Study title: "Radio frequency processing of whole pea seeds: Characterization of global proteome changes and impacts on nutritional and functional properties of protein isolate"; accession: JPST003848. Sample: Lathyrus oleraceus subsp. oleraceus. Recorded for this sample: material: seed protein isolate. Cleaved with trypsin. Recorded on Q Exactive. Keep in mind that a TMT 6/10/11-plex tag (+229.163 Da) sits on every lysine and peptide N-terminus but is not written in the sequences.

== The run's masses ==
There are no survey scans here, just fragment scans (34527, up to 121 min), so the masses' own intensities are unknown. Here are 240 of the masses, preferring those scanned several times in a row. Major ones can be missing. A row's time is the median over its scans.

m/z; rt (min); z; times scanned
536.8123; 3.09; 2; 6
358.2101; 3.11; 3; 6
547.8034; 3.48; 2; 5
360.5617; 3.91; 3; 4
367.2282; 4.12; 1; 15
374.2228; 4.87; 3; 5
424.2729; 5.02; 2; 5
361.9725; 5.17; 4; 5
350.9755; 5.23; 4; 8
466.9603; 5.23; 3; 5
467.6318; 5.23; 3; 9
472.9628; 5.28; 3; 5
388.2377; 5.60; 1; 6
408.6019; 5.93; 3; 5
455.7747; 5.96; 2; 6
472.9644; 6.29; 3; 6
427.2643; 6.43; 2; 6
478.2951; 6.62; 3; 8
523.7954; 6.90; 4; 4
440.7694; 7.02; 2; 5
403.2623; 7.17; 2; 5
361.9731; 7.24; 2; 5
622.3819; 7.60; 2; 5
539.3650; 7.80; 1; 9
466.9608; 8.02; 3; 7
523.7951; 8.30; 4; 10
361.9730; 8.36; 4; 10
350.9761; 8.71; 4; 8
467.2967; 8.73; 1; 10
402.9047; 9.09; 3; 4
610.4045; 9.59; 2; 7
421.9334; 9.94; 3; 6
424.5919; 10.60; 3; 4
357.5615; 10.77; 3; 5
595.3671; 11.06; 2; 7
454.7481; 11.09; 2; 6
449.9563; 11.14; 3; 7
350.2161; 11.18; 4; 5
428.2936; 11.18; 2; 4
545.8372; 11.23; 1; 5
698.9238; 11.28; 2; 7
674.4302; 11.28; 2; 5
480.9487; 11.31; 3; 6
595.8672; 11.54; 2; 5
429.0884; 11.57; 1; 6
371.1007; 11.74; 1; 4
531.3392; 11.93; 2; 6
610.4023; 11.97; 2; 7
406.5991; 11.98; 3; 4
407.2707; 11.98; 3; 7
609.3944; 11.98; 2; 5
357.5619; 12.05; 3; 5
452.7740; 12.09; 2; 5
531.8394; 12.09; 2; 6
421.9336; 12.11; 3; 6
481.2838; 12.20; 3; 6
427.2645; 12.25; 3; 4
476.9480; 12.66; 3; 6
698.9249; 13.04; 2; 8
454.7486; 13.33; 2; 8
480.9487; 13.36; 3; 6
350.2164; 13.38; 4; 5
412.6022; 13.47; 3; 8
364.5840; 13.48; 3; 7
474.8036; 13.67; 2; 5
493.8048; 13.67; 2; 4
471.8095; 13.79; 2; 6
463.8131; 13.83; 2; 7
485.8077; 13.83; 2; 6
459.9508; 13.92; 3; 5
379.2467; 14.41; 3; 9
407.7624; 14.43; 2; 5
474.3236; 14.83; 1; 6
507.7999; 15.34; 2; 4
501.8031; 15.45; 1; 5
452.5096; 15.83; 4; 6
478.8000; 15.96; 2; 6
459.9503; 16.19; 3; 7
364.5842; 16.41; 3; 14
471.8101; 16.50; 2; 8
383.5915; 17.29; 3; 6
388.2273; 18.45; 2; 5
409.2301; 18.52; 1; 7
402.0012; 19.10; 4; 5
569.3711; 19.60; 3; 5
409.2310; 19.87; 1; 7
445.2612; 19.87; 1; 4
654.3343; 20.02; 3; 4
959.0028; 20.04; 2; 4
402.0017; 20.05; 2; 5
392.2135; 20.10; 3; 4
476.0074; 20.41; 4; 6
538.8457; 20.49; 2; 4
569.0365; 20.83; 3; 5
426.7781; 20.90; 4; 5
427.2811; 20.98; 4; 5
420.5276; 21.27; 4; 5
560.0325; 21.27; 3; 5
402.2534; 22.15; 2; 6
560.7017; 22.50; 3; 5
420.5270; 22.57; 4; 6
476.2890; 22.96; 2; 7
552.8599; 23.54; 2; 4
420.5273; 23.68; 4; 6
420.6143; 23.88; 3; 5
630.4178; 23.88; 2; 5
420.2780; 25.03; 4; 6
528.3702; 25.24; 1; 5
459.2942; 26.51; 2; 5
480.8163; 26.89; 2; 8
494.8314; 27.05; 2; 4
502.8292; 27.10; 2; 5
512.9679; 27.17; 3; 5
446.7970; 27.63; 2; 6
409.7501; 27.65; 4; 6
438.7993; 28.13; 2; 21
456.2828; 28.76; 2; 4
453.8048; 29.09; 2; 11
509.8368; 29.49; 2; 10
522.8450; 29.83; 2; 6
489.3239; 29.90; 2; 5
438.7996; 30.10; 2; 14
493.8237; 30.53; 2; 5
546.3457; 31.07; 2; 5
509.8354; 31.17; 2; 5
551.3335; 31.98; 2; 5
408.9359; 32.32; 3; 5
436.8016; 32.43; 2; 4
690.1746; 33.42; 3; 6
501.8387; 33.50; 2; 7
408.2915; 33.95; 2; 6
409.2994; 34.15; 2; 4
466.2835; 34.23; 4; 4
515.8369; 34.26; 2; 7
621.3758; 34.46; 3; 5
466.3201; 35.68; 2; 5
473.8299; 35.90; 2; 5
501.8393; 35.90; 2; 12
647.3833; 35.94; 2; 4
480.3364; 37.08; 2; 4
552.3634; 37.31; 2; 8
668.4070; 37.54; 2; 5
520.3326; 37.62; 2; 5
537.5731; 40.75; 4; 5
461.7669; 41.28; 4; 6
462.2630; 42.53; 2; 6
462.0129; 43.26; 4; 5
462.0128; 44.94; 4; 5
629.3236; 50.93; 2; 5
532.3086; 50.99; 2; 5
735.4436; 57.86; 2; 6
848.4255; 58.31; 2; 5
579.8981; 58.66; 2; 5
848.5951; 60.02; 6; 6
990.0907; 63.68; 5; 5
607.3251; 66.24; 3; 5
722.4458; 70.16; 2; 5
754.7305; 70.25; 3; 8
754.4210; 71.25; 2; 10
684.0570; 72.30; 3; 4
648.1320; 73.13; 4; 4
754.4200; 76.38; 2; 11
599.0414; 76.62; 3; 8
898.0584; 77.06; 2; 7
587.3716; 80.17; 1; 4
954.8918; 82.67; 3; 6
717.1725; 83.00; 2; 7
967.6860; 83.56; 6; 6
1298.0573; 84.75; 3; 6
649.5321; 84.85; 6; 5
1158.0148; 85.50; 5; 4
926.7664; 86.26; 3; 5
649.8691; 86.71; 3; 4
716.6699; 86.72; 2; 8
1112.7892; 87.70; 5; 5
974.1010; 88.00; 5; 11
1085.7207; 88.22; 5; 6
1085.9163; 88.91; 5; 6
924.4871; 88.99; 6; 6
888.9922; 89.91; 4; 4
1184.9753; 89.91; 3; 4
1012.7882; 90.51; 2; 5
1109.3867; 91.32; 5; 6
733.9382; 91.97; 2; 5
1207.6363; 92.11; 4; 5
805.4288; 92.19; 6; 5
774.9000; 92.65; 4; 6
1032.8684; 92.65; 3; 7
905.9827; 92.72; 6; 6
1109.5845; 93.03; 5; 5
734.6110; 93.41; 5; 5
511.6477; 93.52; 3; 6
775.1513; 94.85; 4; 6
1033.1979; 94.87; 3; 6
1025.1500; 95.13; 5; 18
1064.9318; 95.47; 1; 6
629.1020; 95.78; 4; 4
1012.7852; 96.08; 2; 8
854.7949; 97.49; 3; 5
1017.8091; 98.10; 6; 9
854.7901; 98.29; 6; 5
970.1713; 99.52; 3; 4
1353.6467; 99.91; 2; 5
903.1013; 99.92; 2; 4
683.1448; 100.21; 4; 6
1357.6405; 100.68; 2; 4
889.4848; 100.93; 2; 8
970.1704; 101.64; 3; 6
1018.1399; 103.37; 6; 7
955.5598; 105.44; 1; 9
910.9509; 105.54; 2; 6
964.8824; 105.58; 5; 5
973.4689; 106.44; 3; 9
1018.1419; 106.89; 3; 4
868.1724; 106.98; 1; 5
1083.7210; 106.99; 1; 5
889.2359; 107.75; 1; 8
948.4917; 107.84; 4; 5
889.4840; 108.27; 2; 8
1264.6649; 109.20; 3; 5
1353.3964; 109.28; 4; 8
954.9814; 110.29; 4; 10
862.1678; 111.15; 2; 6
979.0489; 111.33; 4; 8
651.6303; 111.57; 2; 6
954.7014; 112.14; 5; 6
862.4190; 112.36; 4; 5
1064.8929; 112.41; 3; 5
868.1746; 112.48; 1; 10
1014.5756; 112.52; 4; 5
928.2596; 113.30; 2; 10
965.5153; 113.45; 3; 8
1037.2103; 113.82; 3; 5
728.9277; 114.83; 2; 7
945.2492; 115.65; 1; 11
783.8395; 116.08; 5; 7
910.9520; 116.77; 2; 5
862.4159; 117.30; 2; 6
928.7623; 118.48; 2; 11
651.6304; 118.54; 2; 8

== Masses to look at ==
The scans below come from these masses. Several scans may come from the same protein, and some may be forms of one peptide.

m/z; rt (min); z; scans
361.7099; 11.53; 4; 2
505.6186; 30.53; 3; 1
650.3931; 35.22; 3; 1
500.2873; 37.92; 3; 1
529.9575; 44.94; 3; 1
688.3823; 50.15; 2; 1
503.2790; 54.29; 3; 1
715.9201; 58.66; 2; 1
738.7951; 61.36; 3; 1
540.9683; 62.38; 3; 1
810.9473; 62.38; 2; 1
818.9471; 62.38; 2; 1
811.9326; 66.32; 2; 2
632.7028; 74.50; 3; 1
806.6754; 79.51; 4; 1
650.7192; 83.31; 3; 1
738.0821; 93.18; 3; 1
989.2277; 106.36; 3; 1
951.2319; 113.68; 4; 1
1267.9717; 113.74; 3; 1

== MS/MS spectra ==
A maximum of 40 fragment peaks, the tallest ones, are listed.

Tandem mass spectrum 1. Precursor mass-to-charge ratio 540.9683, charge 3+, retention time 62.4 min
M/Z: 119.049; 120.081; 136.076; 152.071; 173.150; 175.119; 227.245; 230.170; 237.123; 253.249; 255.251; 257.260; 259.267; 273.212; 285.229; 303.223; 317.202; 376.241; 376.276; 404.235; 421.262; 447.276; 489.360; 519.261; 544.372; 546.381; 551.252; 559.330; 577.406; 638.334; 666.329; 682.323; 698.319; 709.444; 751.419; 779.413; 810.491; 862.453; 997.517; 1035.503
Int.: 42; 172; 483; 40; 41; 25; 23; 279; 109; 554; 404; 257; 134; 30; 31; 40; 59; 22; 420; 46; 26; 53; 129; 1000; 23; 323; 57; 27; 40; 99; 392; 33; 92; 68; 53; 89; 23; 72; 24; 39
Interpretation: SSDFLMYGIK with an M+2 precursor - 0.98
Annotated peaks:
m/z 376.276: y1
m/z 489.360: y2
m/z 546.381: y3
m/z 709.444: y4
m/z 317.202: b1
m/z 404.235: b2
m/z 519.261: b3
m/z 666.329: b4
m/z 779.413: b5
m/z 376.241: a2
m/z 638.334: a4
m/z 751.419: a5
m/z 120.081: imm. F
m/z 136.076: imm. Y
m/z 230.170: cleaved tag

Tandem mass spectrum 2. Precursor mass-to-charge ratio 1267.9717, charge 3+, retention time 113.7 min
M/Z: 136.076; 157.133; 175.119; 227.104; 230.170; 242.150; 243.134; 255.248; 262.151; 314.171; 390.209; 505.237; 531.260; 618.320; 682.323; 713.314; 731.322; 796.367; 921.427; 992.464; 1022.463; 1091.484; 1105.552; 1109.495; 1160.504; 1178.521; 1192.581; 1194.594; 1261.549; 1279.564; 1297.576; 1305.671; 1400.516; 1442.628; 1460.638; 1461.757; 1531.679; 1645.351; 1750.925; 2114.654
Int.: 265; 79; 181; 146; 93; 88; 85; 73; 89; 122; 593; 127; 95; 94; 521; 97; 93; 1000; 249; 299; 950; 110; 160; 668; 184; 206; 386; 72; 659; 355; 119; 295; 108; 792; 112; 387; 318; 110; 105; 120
Interpretation: YSSDNPESSTYAAGLALEALAGVISLASSEIDQSR - 0.99
Annotated peaks:
m/z 175.119: y1
m/z 262.151: y2
m/z 390.209: y3
m/z 505.237: y4
m/z 618.320: y5
m/z 921.427: y8
m/z 992.464: y9
m/z 1105.552: y10
m/z 1192.581: y11
m/z 1305.671: y12
m/z 1461.757: y14
m/z 682.323: b4
m/z 796.367: b5
m/z 1022.463: b7
m/z 1109.495: b8
m/z 1297.576: b10
m/z 1460.638: b11
m/z 1531.679: b12
m/z 1091.484: b8-H2O
m/z 1178.521: b9-H2O
m/z 1279.564: b10-H2O
m/z 1442.628: b11-H2O
m/z 227.104: internal PE
m/z 242.150: internal AGL
m/z 243.134: internal LE
m/z 314.171: internal ALE
m/z 136.076: imm. Y
m/z 230.170: cleaved tag

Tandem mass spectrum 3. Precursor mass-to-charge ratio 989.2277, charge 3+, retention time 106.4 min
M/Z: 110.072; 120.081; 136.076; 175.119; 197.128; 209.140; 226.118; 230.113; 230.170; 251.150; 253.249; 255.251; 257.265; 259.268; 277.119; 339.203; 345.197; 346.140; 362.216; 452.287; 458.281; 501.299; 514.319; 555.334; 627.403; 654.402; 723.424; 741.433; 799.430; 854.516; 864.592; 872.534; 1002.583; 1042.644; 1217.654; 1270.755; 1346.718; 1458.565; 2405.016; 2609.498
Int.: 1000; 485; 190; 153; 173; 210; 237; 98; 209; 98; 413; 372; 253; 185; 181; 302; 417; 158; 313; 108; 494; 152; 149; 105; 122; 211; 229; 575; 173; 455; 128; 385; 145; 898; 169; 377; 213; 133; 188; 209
Interpretation: DLPVSIFESELHVIDGIPQLIFVR - 0.99
Annotated peaks:
m/z 175.119: y1
m/z 872.534: y7
m/z 1042.644: y9
m/z 1270.755: y11
m/z 345.197: b1
m/z 458.281: b2
m/z 555.334: b3
m/z 654.402: b4
m/z 741.433: b5
m/z 854.516: b6
m/z 1217.654: b9
m/z 723.424: b5-H2O
m/z 197.128: internal PV
m/z 226.118: internal PQ
m/z 251.150: internal LH
m/z 277.119: internal FE
m/z 339.203: internal IPQ
m/z 452.287: internal IPQL
m/z 110.072: imm. H
m/z 120.081: imm. F
m/z 230.170: cleaved tag

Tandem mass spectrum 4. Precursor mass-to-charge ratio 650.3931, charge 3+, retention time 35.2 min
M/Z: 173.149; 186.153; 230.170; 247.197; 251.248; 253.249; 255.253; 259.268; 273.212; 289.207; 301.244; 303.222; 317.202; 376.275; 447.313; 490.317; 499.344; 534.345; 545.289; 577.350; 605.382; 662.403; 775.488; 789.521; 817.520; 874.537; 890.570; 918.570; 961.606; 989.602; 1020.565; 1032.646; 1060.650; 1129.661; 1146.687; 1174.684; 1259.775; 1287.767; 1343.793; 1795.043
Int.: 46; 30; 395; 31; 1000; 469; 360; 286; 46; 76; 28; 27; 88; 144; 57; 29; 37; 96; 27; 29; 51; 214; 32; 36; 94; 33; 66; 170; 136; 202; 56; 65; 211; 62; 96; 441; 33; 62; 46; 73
Interpretation: TKETAANIGASAK - 0.99
Annotated peaks:
m/z 376.275: y1
m/z 447.313: y2
m/z 534.345: y3
m/z 605.382: y4
m/z 662.403: y5
m/z 775.488: y6
m/z 817.520: b3
m/z 918.570: b4
m/z 989.602: b5
m/z 1060.650: b6
m/z 1174.684: b7
m/z 1287.767: b8
m/z 303.222: a1
m/z 789.521: a3
m/z 890.570: a4
m/z 961.606: a5
m/z 1032.646: a6
m/z 1146.687: a7
m/z 1259.775: a8
m/z 230.170: cleaved tag

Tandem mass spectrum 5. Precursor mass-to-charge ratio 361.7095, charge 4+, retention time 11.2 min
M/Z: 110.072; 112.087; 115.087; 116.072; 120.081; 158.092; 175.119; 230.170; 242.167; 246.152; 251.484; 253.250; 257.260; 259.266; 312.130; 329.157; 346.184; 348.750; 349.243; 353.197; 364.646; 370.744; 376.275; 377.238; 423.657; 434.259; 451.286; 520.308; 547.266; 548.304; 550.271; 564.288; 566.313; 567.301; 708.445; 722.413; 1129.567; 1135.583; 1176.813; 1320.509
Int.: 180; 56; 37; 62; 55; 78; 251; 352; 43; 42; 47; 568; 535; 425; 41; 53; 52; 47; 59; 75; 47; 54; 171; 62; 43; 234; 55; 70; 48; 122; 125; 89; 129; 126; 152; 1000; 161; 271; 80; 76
Interpretation: unassigned

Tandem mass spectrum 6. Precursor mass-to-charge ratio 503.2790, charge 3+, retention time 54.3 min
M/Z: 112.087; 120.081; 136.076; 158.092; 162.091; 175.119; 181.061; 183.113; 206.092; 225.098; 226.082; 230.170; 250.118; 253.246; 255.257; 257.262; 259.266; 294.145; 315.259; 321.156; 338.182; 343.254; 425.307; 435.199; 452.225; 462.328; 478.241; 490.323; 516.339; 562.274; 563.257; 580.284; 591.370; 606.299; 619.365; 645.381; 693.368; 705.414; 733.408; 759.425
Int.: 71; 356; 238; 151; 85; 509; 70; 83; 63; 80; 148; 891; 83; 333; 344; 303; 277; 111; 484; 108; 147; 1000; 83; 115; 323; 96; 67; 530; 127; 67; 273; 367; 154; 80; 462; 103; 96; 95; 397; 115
Interpretation: not identified

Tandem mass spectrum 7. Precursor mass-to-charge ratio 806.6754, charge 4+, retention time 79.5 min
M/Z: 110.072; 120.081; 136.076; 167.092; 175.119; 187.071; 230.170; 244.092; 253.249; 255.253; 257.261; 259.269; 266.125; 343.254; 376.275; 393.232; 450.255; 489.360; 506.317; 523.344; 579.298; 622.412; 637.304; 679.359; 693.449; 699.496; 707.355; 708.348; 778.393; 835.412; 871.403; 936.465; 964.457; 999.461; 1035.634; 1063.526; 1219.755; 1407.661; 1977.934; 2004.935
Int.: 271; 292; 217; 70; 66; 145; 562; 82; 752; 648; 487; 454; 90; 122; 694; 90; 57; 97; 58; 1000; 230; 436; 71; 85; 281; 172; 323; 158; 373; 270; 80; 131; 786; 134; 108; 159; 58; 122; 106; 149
Interpretation: YGEQAGEVTNEGFGAAGHAIGTALAVFK - 0.99
Annotated peaks:
m/z 376.275: y1
m/z 523.344: y2
m/z 622.412: y3
m/z 693.449: y4
m/z 1035.634: y8
m/z 1219.755: y10
m/z 393.232: b1
m/z 450.255: b2
m/z 579.298: b3
m/z 707.355: b4
m/z 778.393: b5
m/z 835.412: b6
m/z 964.457: b7
m/z 1063.526: b8
m/z 1407.661: b11
m/z 2004.935: b18
m/z 506.317: y2-NH3
m/z 679.359: a4
m/z 936.465: a7
m/z 187.071: internal GE
m/z 244.092: internal NE
m/z 266.125: internal AGH
m/z 110.072: imm. H
m/z 120.081: imm. F
m/z 136.076: imm. Y
m/z 230.170: cleaved tag

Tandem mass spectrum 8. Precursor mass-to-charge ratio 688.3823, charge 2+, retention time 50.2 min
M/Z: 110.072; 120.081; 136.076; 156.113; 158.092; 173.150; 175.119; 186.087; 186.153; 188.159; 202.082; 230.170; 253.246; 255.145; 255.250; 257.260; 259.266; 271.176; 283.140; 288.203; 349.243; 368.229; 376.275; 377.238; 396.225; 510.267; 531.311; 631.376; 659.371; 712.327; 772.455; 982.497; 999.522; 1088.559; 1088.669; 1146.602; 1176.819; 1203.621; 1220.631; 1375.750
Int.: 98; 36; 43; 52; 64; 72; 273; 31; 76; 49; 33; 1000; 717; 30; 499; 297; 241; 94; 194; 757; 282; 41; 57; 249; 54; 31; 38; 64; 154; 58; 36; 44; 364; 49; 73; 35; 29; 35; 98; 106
Interpretation: FPGQLNSDLR - 0.99
Annotated peaks:
m/z 175.119: y1
m/z 288.203: y2
m/z 999.522: y9
m/z 377.238: b1
m/z 531.311: b3
m/z 659.371: b4
m/z 772.455: b5
m/z 1088.559: b8
m/z 158.092: y1-NH3
m/z 271.176: y2-NH3
m/z 982.497: y9-NH3
m/z 349.243: a1
m/z 631.376: a4
m/z 1375.750: parent
m/z 283.140: internal PGQ
m/z 396.225: internal PGQL
m/z 510.267: internal PGQLN
m/z 120.081: imm. F
m/z 230.170: cleaved tag

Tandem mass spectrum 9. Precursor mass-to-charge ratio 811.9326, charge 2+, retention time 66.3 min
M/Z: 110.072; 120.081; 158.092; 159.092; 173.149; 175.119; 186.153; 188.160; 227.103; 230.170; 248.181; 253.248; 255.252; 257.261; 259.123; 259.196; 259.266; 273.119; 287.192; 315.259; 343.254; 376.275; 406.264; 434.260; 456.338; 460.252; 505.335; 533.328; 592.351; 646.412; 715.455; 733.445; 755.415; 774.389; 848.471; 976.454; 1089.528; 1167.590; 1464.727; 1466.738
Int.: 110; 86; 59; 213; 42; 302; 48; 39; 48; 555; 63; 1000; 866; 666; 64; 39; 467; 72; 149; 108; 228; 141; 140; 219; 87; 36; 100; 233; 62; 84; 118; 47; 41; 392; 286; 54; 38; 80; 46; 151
Interpretation: GFVISDWQGIDR with an M+1 precursor - 0.90
Annotated peaks:
m/z 175.119: y1
m/z 460.252: y4
m/z 774.389: y6
m/z 976.454: y8
m/z 1089.528: y9
m/z 287.192: b1
m/z 434.260: b2
m/z 533.328: b3
m/z 646.412: b4
m/z 733.445: b5
m/z 848.471: b6
m/z 158.092: y1-NH3
m/z 273.119: y2-NH3
m/z 259.196: a1
m/z 406.264: a2
m/z 505.335: a3
m/z 120.081: imm. F
m/z 159.092: imm. W
m/z 230.170: cleaved tag

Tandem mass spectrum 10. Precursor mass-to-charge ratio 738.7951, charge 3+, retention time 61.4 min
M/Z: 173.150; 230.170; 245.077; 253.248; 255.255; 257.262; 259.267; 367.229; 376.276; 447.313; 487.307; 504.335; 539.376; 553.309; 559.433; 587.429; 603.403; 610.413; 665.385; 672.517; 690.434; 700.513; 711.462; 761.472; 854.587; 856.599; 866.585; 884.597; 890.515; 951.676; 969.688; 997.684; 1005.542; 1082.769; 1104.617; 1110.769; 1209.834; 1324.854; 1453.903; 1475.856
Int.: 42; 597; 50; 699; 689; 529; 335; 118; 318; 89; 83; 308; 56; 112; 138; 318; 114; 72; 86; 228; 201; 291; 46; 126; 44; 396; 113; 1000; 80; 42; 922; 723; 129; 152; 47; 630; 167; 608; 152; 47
Interpretation: KLPSILVDEASVQK - 0.99
Annotated peaks:
m/z 376.276: y1
m/z 504.335: y2
m/z 603.403: y3
m/z 690.434: y4
m/z 761.472: y5
m/z 890.515: y6
m/z 1005.542: y7
m/z 1104.617: y8
m/z 587.429: b1
m/z 700.513: b2
m/z 884.597: b4
m/z 997.684: b5
m/z 1110.769: b6
m/z 1209.834: b7
m/z 1324.854: b8
m/z 1453.903: b9
m/z 487.307: y2-NH3
m/z 866.585: b4-H2O
m/z 559.433: a1
m/z 672.517: a2
m/z 856.599: a4
m/z 969.688: a5
m/z 1082.769: a6
m/z 245.077: internal DE
m/z 230.170: cleaved tag

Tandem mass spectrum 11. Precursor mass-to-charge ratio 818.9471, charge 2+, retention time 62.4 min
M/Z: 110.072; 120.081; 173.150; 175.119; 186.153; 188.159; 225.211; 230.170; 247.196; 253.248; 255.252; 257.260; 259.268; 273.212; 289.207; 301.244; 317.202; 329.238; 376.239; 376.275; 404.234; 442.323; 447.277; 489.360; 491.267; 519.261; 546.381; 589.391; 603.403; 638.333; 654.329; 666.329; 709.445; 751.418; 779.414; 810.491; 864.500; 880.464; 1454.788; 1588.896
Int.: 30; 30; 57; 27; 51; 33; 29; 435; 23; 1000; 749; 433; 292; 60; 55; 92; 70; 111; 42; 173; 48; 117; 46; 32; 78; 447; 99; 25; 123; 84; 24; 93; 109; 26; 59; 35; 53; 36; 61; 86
Interpretation: SSDFLM[+15.9949]YGIK with an M+2 precursor - 0.99
Annotated peaks:
m/z 376.275: y1
m/z 489.360: y2
m/z 546.381: y3
m/z 709.445: y4
m/z 317.202: b1
m/z 404.234: b2
m/z 519.261: b3
m/z 666.329: b4
m/z 779.414: b5
m/z 289.207: a1
m/z 376.239: a2
m/z 491.267: a3
m/z 638.333: a4
m/z 751.418: a5
m/z 120.081: imm. F
m/z 230.170: cleaved tag

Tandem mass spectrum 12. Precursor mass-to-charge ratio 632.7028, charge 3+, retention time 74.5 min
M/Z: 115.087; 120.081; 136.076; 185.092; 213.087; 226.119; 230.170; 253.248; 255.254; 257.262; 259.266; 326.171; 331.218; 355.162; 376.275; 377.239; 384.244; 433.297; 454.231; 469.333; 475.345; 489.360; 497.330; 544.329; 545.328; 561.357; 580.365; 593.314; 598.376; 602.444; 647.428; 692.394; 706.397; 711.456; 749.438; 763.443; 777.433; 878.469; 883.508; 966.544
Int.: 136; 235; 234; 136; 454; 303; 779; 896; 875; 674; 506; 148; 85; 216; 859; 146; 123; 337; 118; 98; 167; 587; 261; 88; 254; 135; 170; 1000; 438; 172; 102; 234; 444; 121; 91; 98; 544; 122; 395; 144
Interpretation: TFDLAPQEYILK - 0.99
Annotated peaks:
m/z 376.275: y1
m/z 489.360: y2
m/z 602.444: y3
m/z 331.218: b1
m/z 593.314: b3
m/z 706.397: b4
m/z 777.433: b5
m/z 749.438: a5
m/z 355.162: internal PQE
m/z 120.081: imm. F
m/z 136.076: imm. Y
m/z 230.170: cleaved tag

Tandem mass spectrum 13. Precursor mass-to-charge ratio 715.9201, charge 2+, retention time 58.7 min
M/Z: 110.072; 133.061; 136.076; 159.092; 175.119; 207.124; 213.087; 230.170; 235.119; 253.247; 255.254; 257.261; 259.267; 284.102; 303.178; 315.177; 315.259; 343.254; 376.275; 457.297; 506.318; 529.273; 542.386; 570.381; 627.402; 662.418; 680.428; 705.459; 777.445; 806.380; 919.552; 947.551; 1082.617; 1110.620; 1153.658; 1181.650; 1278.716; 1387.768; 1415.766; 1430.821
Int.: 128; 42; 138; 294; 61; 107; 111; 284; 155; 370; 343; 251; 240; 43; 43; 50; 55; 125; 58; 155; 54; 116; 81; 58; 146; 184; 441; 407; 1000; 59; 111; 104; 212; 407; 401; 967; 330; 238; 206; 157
Interpretation: YSFLSVEK - 0.60; else LYRMFDK - 0.05; else none of these - 0.35
Annotated peaks for the leading candidate:
m/z 376.275: y1
m/z 1430.821: parent
m/z 136.076: imm. Y
m/z 230.170: cleaved tag

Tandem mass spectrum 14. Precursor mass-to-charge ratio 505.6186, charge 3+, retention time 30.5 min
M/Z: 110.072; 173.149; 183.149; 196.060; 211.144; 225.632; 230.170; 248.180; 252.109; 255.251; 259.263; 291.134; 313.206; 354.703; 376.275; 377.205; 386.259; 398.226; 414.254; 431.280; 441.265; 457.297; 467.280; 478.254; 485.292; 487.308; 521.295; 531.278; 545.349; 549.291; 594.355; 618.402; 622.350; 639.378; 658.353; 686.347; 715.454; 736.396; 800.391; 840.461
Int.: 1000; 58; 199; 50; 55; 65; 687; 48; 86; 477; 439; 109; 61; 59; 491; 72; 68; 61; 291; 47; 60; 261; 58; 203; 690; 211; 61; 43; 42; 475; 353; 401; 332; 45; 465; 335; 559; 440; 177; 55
Interpretation: M[+15.9949]TAHNPLEK - 0.99
Annotated peaks:
m/z 376.275: y1
m/z 618.402: y3
m/z 715.454: y4
m/z 377.205: b1
m/z 478.254: b2
m/z 549.291: b3
m/z 686.347: b4
m/z 800.391: b5
m/z 487.308: y2-H2O
m/z 414.254: b2-CH4SO
m/z 485.292: b3-CH4SO
m/z 531.278: b3-H2O
m/z 622.350: b4-CH4SO
m/z 736.396: b5-CH4SO
m/z 521.295: a3
m/z 658.353: a4
m/z 183.149: internal PL-CO
m/z 211.144: internal PL
m/z 252.109: internal HN
m/z 110.072: imm. H
m/z 230.170: cleaved tag

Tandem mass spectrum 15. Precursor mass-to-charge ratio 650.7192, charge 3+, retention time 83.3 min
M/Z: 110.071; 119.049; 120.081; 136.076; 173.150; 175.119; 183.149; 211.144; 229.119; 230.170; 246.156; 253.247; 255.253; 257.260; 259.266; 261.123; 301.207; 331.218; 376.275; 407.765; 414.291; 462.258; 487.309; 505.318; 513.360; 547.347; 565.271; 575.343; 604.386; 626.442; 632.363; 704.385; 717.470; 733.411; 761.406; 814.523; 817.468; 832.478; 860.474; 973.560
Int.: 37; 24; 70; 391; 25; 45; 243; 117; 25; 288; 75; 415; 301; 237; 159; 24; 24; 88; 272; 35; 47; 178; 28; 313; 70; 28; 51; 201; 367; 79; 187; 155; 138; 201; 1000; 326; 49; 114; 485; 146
Interpretation: TMLGEVLYPLVEK - 0.99
Annotated peaks:
m/z 376.275: y1
m/z 505.318: y2
m/z 604.386: y3
m/z 717.470: y4
m/z 814.523: y5
m/z 407.765: y5 2+
m/z 331.218: b1
m/z 462.258: b2
m/z 575.343: b3
m/z 632.363: b4
m/z 761.406: b5
m/z 860.474: b6
m/z 973.560: b7
m/z 487.309: y2-H2O
m/z 547.347: a3
m/z 733.411: a5
m/z 832.478: a6
m/z 183.149: internal PL-CO
m/z 211.144: internal PL
m/z 229.119: internal EV
m/z 261.123: internal YP
m/z 136.076: imm. Y
m/z 230.170: cleaved tag

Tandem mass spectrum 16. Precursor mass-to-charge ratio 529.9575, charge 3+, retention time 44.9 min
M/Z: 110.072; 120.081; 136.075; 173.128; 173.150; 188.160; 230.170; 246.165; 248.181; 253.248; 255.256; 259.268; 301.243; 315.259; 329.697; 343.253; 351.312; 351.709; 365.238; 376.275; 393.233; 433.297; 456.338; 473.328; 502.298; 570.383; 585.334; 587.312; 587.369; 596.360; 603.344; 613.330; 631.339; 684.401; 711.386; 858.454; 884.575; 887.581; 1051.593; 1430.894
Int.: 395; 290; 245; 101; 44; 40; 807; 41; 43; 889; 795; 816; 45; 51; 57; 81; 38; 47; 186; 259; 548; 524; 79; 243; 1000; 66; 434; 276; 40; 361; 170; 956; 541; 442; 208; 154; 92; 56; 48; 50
Interpretation: YHTVFDYGK - 0.99
Annotated peaks:
m/z 376.275: y1
m/z 433.297: y2
m/z 596.360: y3
m/z 711.386: y4
m/z 858.454: y5
m/z 393.233: b1
m/z 631.339: b3
m/z 613.330: b3-H2O
m/z 365.238: a1
m/z 502.298: a2
m/z 603.344: a3
m/z 110.072: imm. H
m/z 120.081: imm. F
m/z 136.075: imm. Y
m/z 230.170: cleaved tag

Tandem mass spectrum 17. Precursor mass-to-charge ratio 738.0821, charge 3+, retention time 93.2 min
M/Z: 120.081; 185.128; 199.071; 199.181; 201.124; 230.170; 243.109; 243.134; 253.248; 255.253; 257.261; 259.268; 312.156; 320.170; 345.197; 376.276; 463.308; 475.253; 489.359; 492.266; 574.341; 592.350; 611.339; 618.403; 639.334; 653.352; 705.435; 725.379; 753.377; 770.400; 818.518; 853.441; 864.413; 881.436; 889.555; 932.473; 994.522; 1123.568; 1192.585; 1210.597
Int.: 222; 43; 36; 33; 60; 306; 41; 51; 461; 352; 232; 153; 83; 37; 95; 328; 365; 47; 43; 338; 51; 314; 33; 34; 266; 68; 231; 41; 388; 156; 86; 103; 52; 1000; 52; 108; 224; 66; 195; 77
Interpretation: DFFNQIESLALLESK - 0.99
Annotated peaks:
m/z 376.276: y1
m/z 463.308: y2
m/z 592.350: y3
m/z 705.435: y4
m/z 818.518: y5
m/z 889.555: y6
m/z 345.197: b1
m/z 492.266: b2
m/z 639.334: b3
m/z 753.377: b4
m/z 881.436: b5
m/z 994.522: b6
m/z 1123.568: b7
m/z 1210.597: b8
m/z 574.341: y3-H2O
m/z 864.413: b5-NH3
m/z 1192.585: b8-H2O
m/z 611.339: a3
m/z 725.379: a4
m/z 853.441: a5
m/z 185.128: internal LA
m/z 201.124: internal SL
m/z 243.109: internal NQ
m/z 243.134: internal IE
m/z 120.081: imm. F
m/z 230.170: cleaved tag

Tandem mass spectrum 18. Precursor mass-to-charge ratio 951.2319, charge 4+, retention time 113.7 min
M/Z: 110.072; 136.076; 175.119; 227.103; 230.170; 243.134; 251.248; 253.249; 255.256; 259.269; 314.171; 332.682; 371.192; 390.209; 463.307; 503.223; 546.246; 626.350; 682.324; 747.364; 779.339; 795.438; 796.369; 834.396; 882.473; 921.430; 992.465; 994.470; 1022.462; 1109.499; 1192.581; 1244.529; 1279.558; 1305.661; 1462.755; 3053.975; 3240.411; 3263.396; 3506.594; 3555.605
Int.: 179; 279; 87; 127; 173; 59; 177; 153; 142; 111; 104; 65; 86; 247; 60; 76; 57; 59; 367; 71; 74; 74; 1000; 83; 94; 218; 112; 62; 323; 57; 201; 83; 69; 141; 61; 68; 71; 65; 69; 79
Same neutral mass as scan 2, at another charge and at about the same time. The peaks in common include that scan's b7, b8, y1, y3, y8, y9, y11 and y12.
Interpretation: YSSDNPESSTYAAGLALEALAGVISLASSEIDQSR - 0.90
Annotated peaks:
m/z 175.119: y1
m/z 390.209: y3
m/z 747.364: y6
m/z 834.396: y7
m/z 921.430: y8
m/z 992.465: y9
m/z 1192.581: y11
m/z 1305.661: y12
m/z 682.324: b4
m/z 796.369: b5
m/z 1022.462: b7
m/z 1109.499: b8
m/z 779.339: b5-NH3
m/z 1279.558: b10-H2O
m/z 994.470: a7
m/z 227.103: internal PE
m/z 243.134: internal LE
m/z 314.171: internal ALE
m/z 136.076: imm. Y
m/z 230.170: cleaved tag

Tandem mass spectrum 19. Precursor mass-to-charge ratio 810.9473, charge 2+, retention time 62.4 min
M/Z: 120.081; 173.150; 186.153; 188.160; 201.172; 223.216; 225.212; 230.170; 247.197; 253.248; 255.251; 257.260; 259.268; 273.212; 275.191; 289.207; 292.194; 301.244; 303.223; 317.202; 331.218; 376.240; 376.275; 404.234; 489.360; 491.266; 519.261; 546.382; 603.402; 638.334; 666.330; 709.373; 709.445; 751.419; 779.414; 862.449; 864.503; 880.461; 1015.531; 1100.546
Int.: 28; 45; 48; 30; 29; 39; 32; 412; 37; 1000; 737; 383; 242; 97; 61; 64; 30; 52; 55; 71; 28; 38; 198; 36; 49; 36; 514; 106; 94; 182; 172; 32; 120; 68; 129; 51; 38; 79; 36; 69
Interpretation: SSDFLMYGIK with an M+2 precursor - 0.85; else none of these - 0.15
Annotated peaks:
m/z 376.275: y1
m/z 489.360: y2
m/z 546.382: y3
m/z 709.445: y4
m/z 317.202: b1
m/z 404.234: b2
m/z 519.261: b3
m/z 666.330: b4
m/z 779.414: b5
m/z 289.207: a1
m/z 376.240: a2
m/z 491.266: a3
m/z 638.334: a4
m/z 751.419: a5
m/z 120.081: imm. F
m/z 230.170: cleaved tag

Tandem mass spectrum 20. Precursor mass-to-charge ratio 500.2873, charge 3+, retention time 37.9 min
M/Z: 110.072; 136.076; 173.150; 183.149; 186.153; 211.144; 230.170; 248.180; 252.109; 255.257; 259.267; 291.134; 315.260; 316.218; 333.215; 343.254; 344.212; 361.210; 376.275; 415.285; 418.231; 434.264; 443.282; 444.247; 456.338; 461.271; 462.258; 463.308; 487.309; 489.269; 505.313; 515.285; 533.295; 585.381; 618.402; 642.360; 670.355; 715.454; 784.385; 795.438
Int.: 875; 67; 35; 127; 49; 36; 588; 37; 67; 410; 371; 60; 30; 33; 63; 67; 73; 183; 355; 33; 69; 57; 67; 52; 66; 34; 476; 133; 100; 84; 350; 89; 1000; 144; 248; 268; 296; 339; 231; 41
Compared with scan 14, the neutral mass is about 15.99 Da lighter. Recurring here: that scan's y1, y3 and y4. Shifted by that mass: that scan's b1 to 361.210, b2 to 462.258, b3 to 533.295, b4 to 670.355.
Interpretation: MTAHNPLEK - 0.99
Annotated peaks:
m/z 376.275: y1
m/z 505.313: y2
m/z 618.402: y3
m/z 715.454: y4
m/z 361.210: b1
m/z 462.258: b2
m/z 533.295: b3
m/z 670.355: b4
m/z 487.309: y2-H2O
m/z 444.247: b2-H2O
m/z 515.285: b3-H2O
m/z 333.215: a1
m/z 434.264: a2
m/z 642.360: a4
m/z 183.149: internal PL-CO
m/z 211.144: internal PL
m/z 252.109: internal HN
m/z 110.072: imm. H
m/z 230.170: cleaved tag

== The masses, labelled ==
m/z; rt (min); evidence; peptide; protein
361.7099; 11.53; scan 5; unassigned; -
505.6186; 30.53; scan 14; M[+15.9949]TAHNPLEK; Late embryogenesis abundant group 1 protein (A0A8J9T0C6)
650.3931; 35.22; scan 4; TKETAANIGASAK; Late embryogenesis abundant group 1 protein (A0A8J9T0C6)
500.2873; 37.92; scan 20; MTAHNPLEK; Late embryogenesis abundant group 1 protein (A0A8J9T0C6)
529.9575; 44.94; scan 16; YHTVFDYGK; Bifunctional AP-4-A phosphorylase/ADP sulfurylase (A0A9D5BP74)
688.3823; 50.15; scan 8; FPGQLNSDLR; TUBB1 (or a close relative)
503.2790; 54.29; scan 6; unassigned; -
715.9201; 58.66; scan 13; YSFLSVEK (uncertain); Senescence domain-containing protein (A0A9D4VPY0), if the peptide is right
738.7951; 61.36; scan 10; KLPSILVDEASVQK; Proteasome subunit alpha type (A0A9D4YJD4)
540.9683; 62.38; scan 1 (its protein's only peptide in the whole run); SSDFLMYGIK with an M+2 precursor; lox1:Ps:7 (rests on one peptide)
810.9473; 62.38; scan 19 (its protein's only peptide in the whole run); SSDFLMYGIK with an M+2 precursor; lox1:Ps:7 (rests on one peptide)
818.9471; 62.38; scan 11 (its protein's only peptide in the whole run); SSDFLM[+15.9949]YGIK with an M+2 precursor; lox1:Ps:7 (rests on one peptide)
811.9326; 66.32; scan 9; GFVISDWQGIDR with an M+1 precursor; beta-glucosidase (A0A9D5AD22)
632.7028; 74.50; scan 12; TFDLAPQEYILK; Bifunctional AP-4-A phosphorylase/ADP sulfurylase (A0A9D5BP74)
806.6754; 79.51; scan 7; YGEQAGEVTNEGFGAAGHAIGTALAVFK; Senescence domain-containing protein (A0A9D4VPY0)
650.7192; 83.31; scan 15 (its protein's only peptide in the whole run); TMLGEVLYPLVEK; Polyadenylate-binding protein (A0A9D4WMI5) (rests on one peptide)
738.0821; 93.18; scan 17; DFFNQIESLALLESK; Dolichyl-diphosphooligosaccharide--protein glycosyltransferase subunit 2 (A0A9D5B1D2)
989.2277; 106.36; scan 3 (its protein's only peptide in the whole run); DLPVSIFESELHVIDGIPQLIFVR; COP9 signalosome complex subunit 6 (A0A9D4WZK5) (rests on one peptide)
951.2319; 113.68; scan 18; YSSDNPESSTYAAGLALEALAGVISLASSEIDQSR; Dolichyl-diphosphooligosaccharide--protein glycosyltransferase subunit 2 (A0A9D5B1D2)
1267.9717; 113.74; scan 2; YSSDNPESSTYAAGLALEALAGVISLASSEIDQSR; Dolichyl-diphosphooligosaccharide--protein glycosyltransferase subunit 2 (A0A9D5B1D2)

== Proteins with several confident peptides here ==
- Scans 2, 17 and 18: 2 peptides of Dolichyl-diphosphooligosaccharide--protein glycosyltransferase subunit 2 (KIW84_032010, A0A9D5B1D2). These scans cover residues 170-204 and 289-303 of its 687 residues.
- Scans 4, 14 and 20: 2 peptides of Late embryogenesis abundant group 1 protein (A0A8J9T0C6, Lathyrus oleraceus). These scans cover residues 4-16 and 33-41 of its 101 residues.
- Scans 12 and 16: 2 peptides of Bifunctional AP-4-A phosphorylase/ADP sulfurylase (KIW84_014867, A0A9D5BP74). These scans cover residues 439-450 and 486-494 of its 503 residues.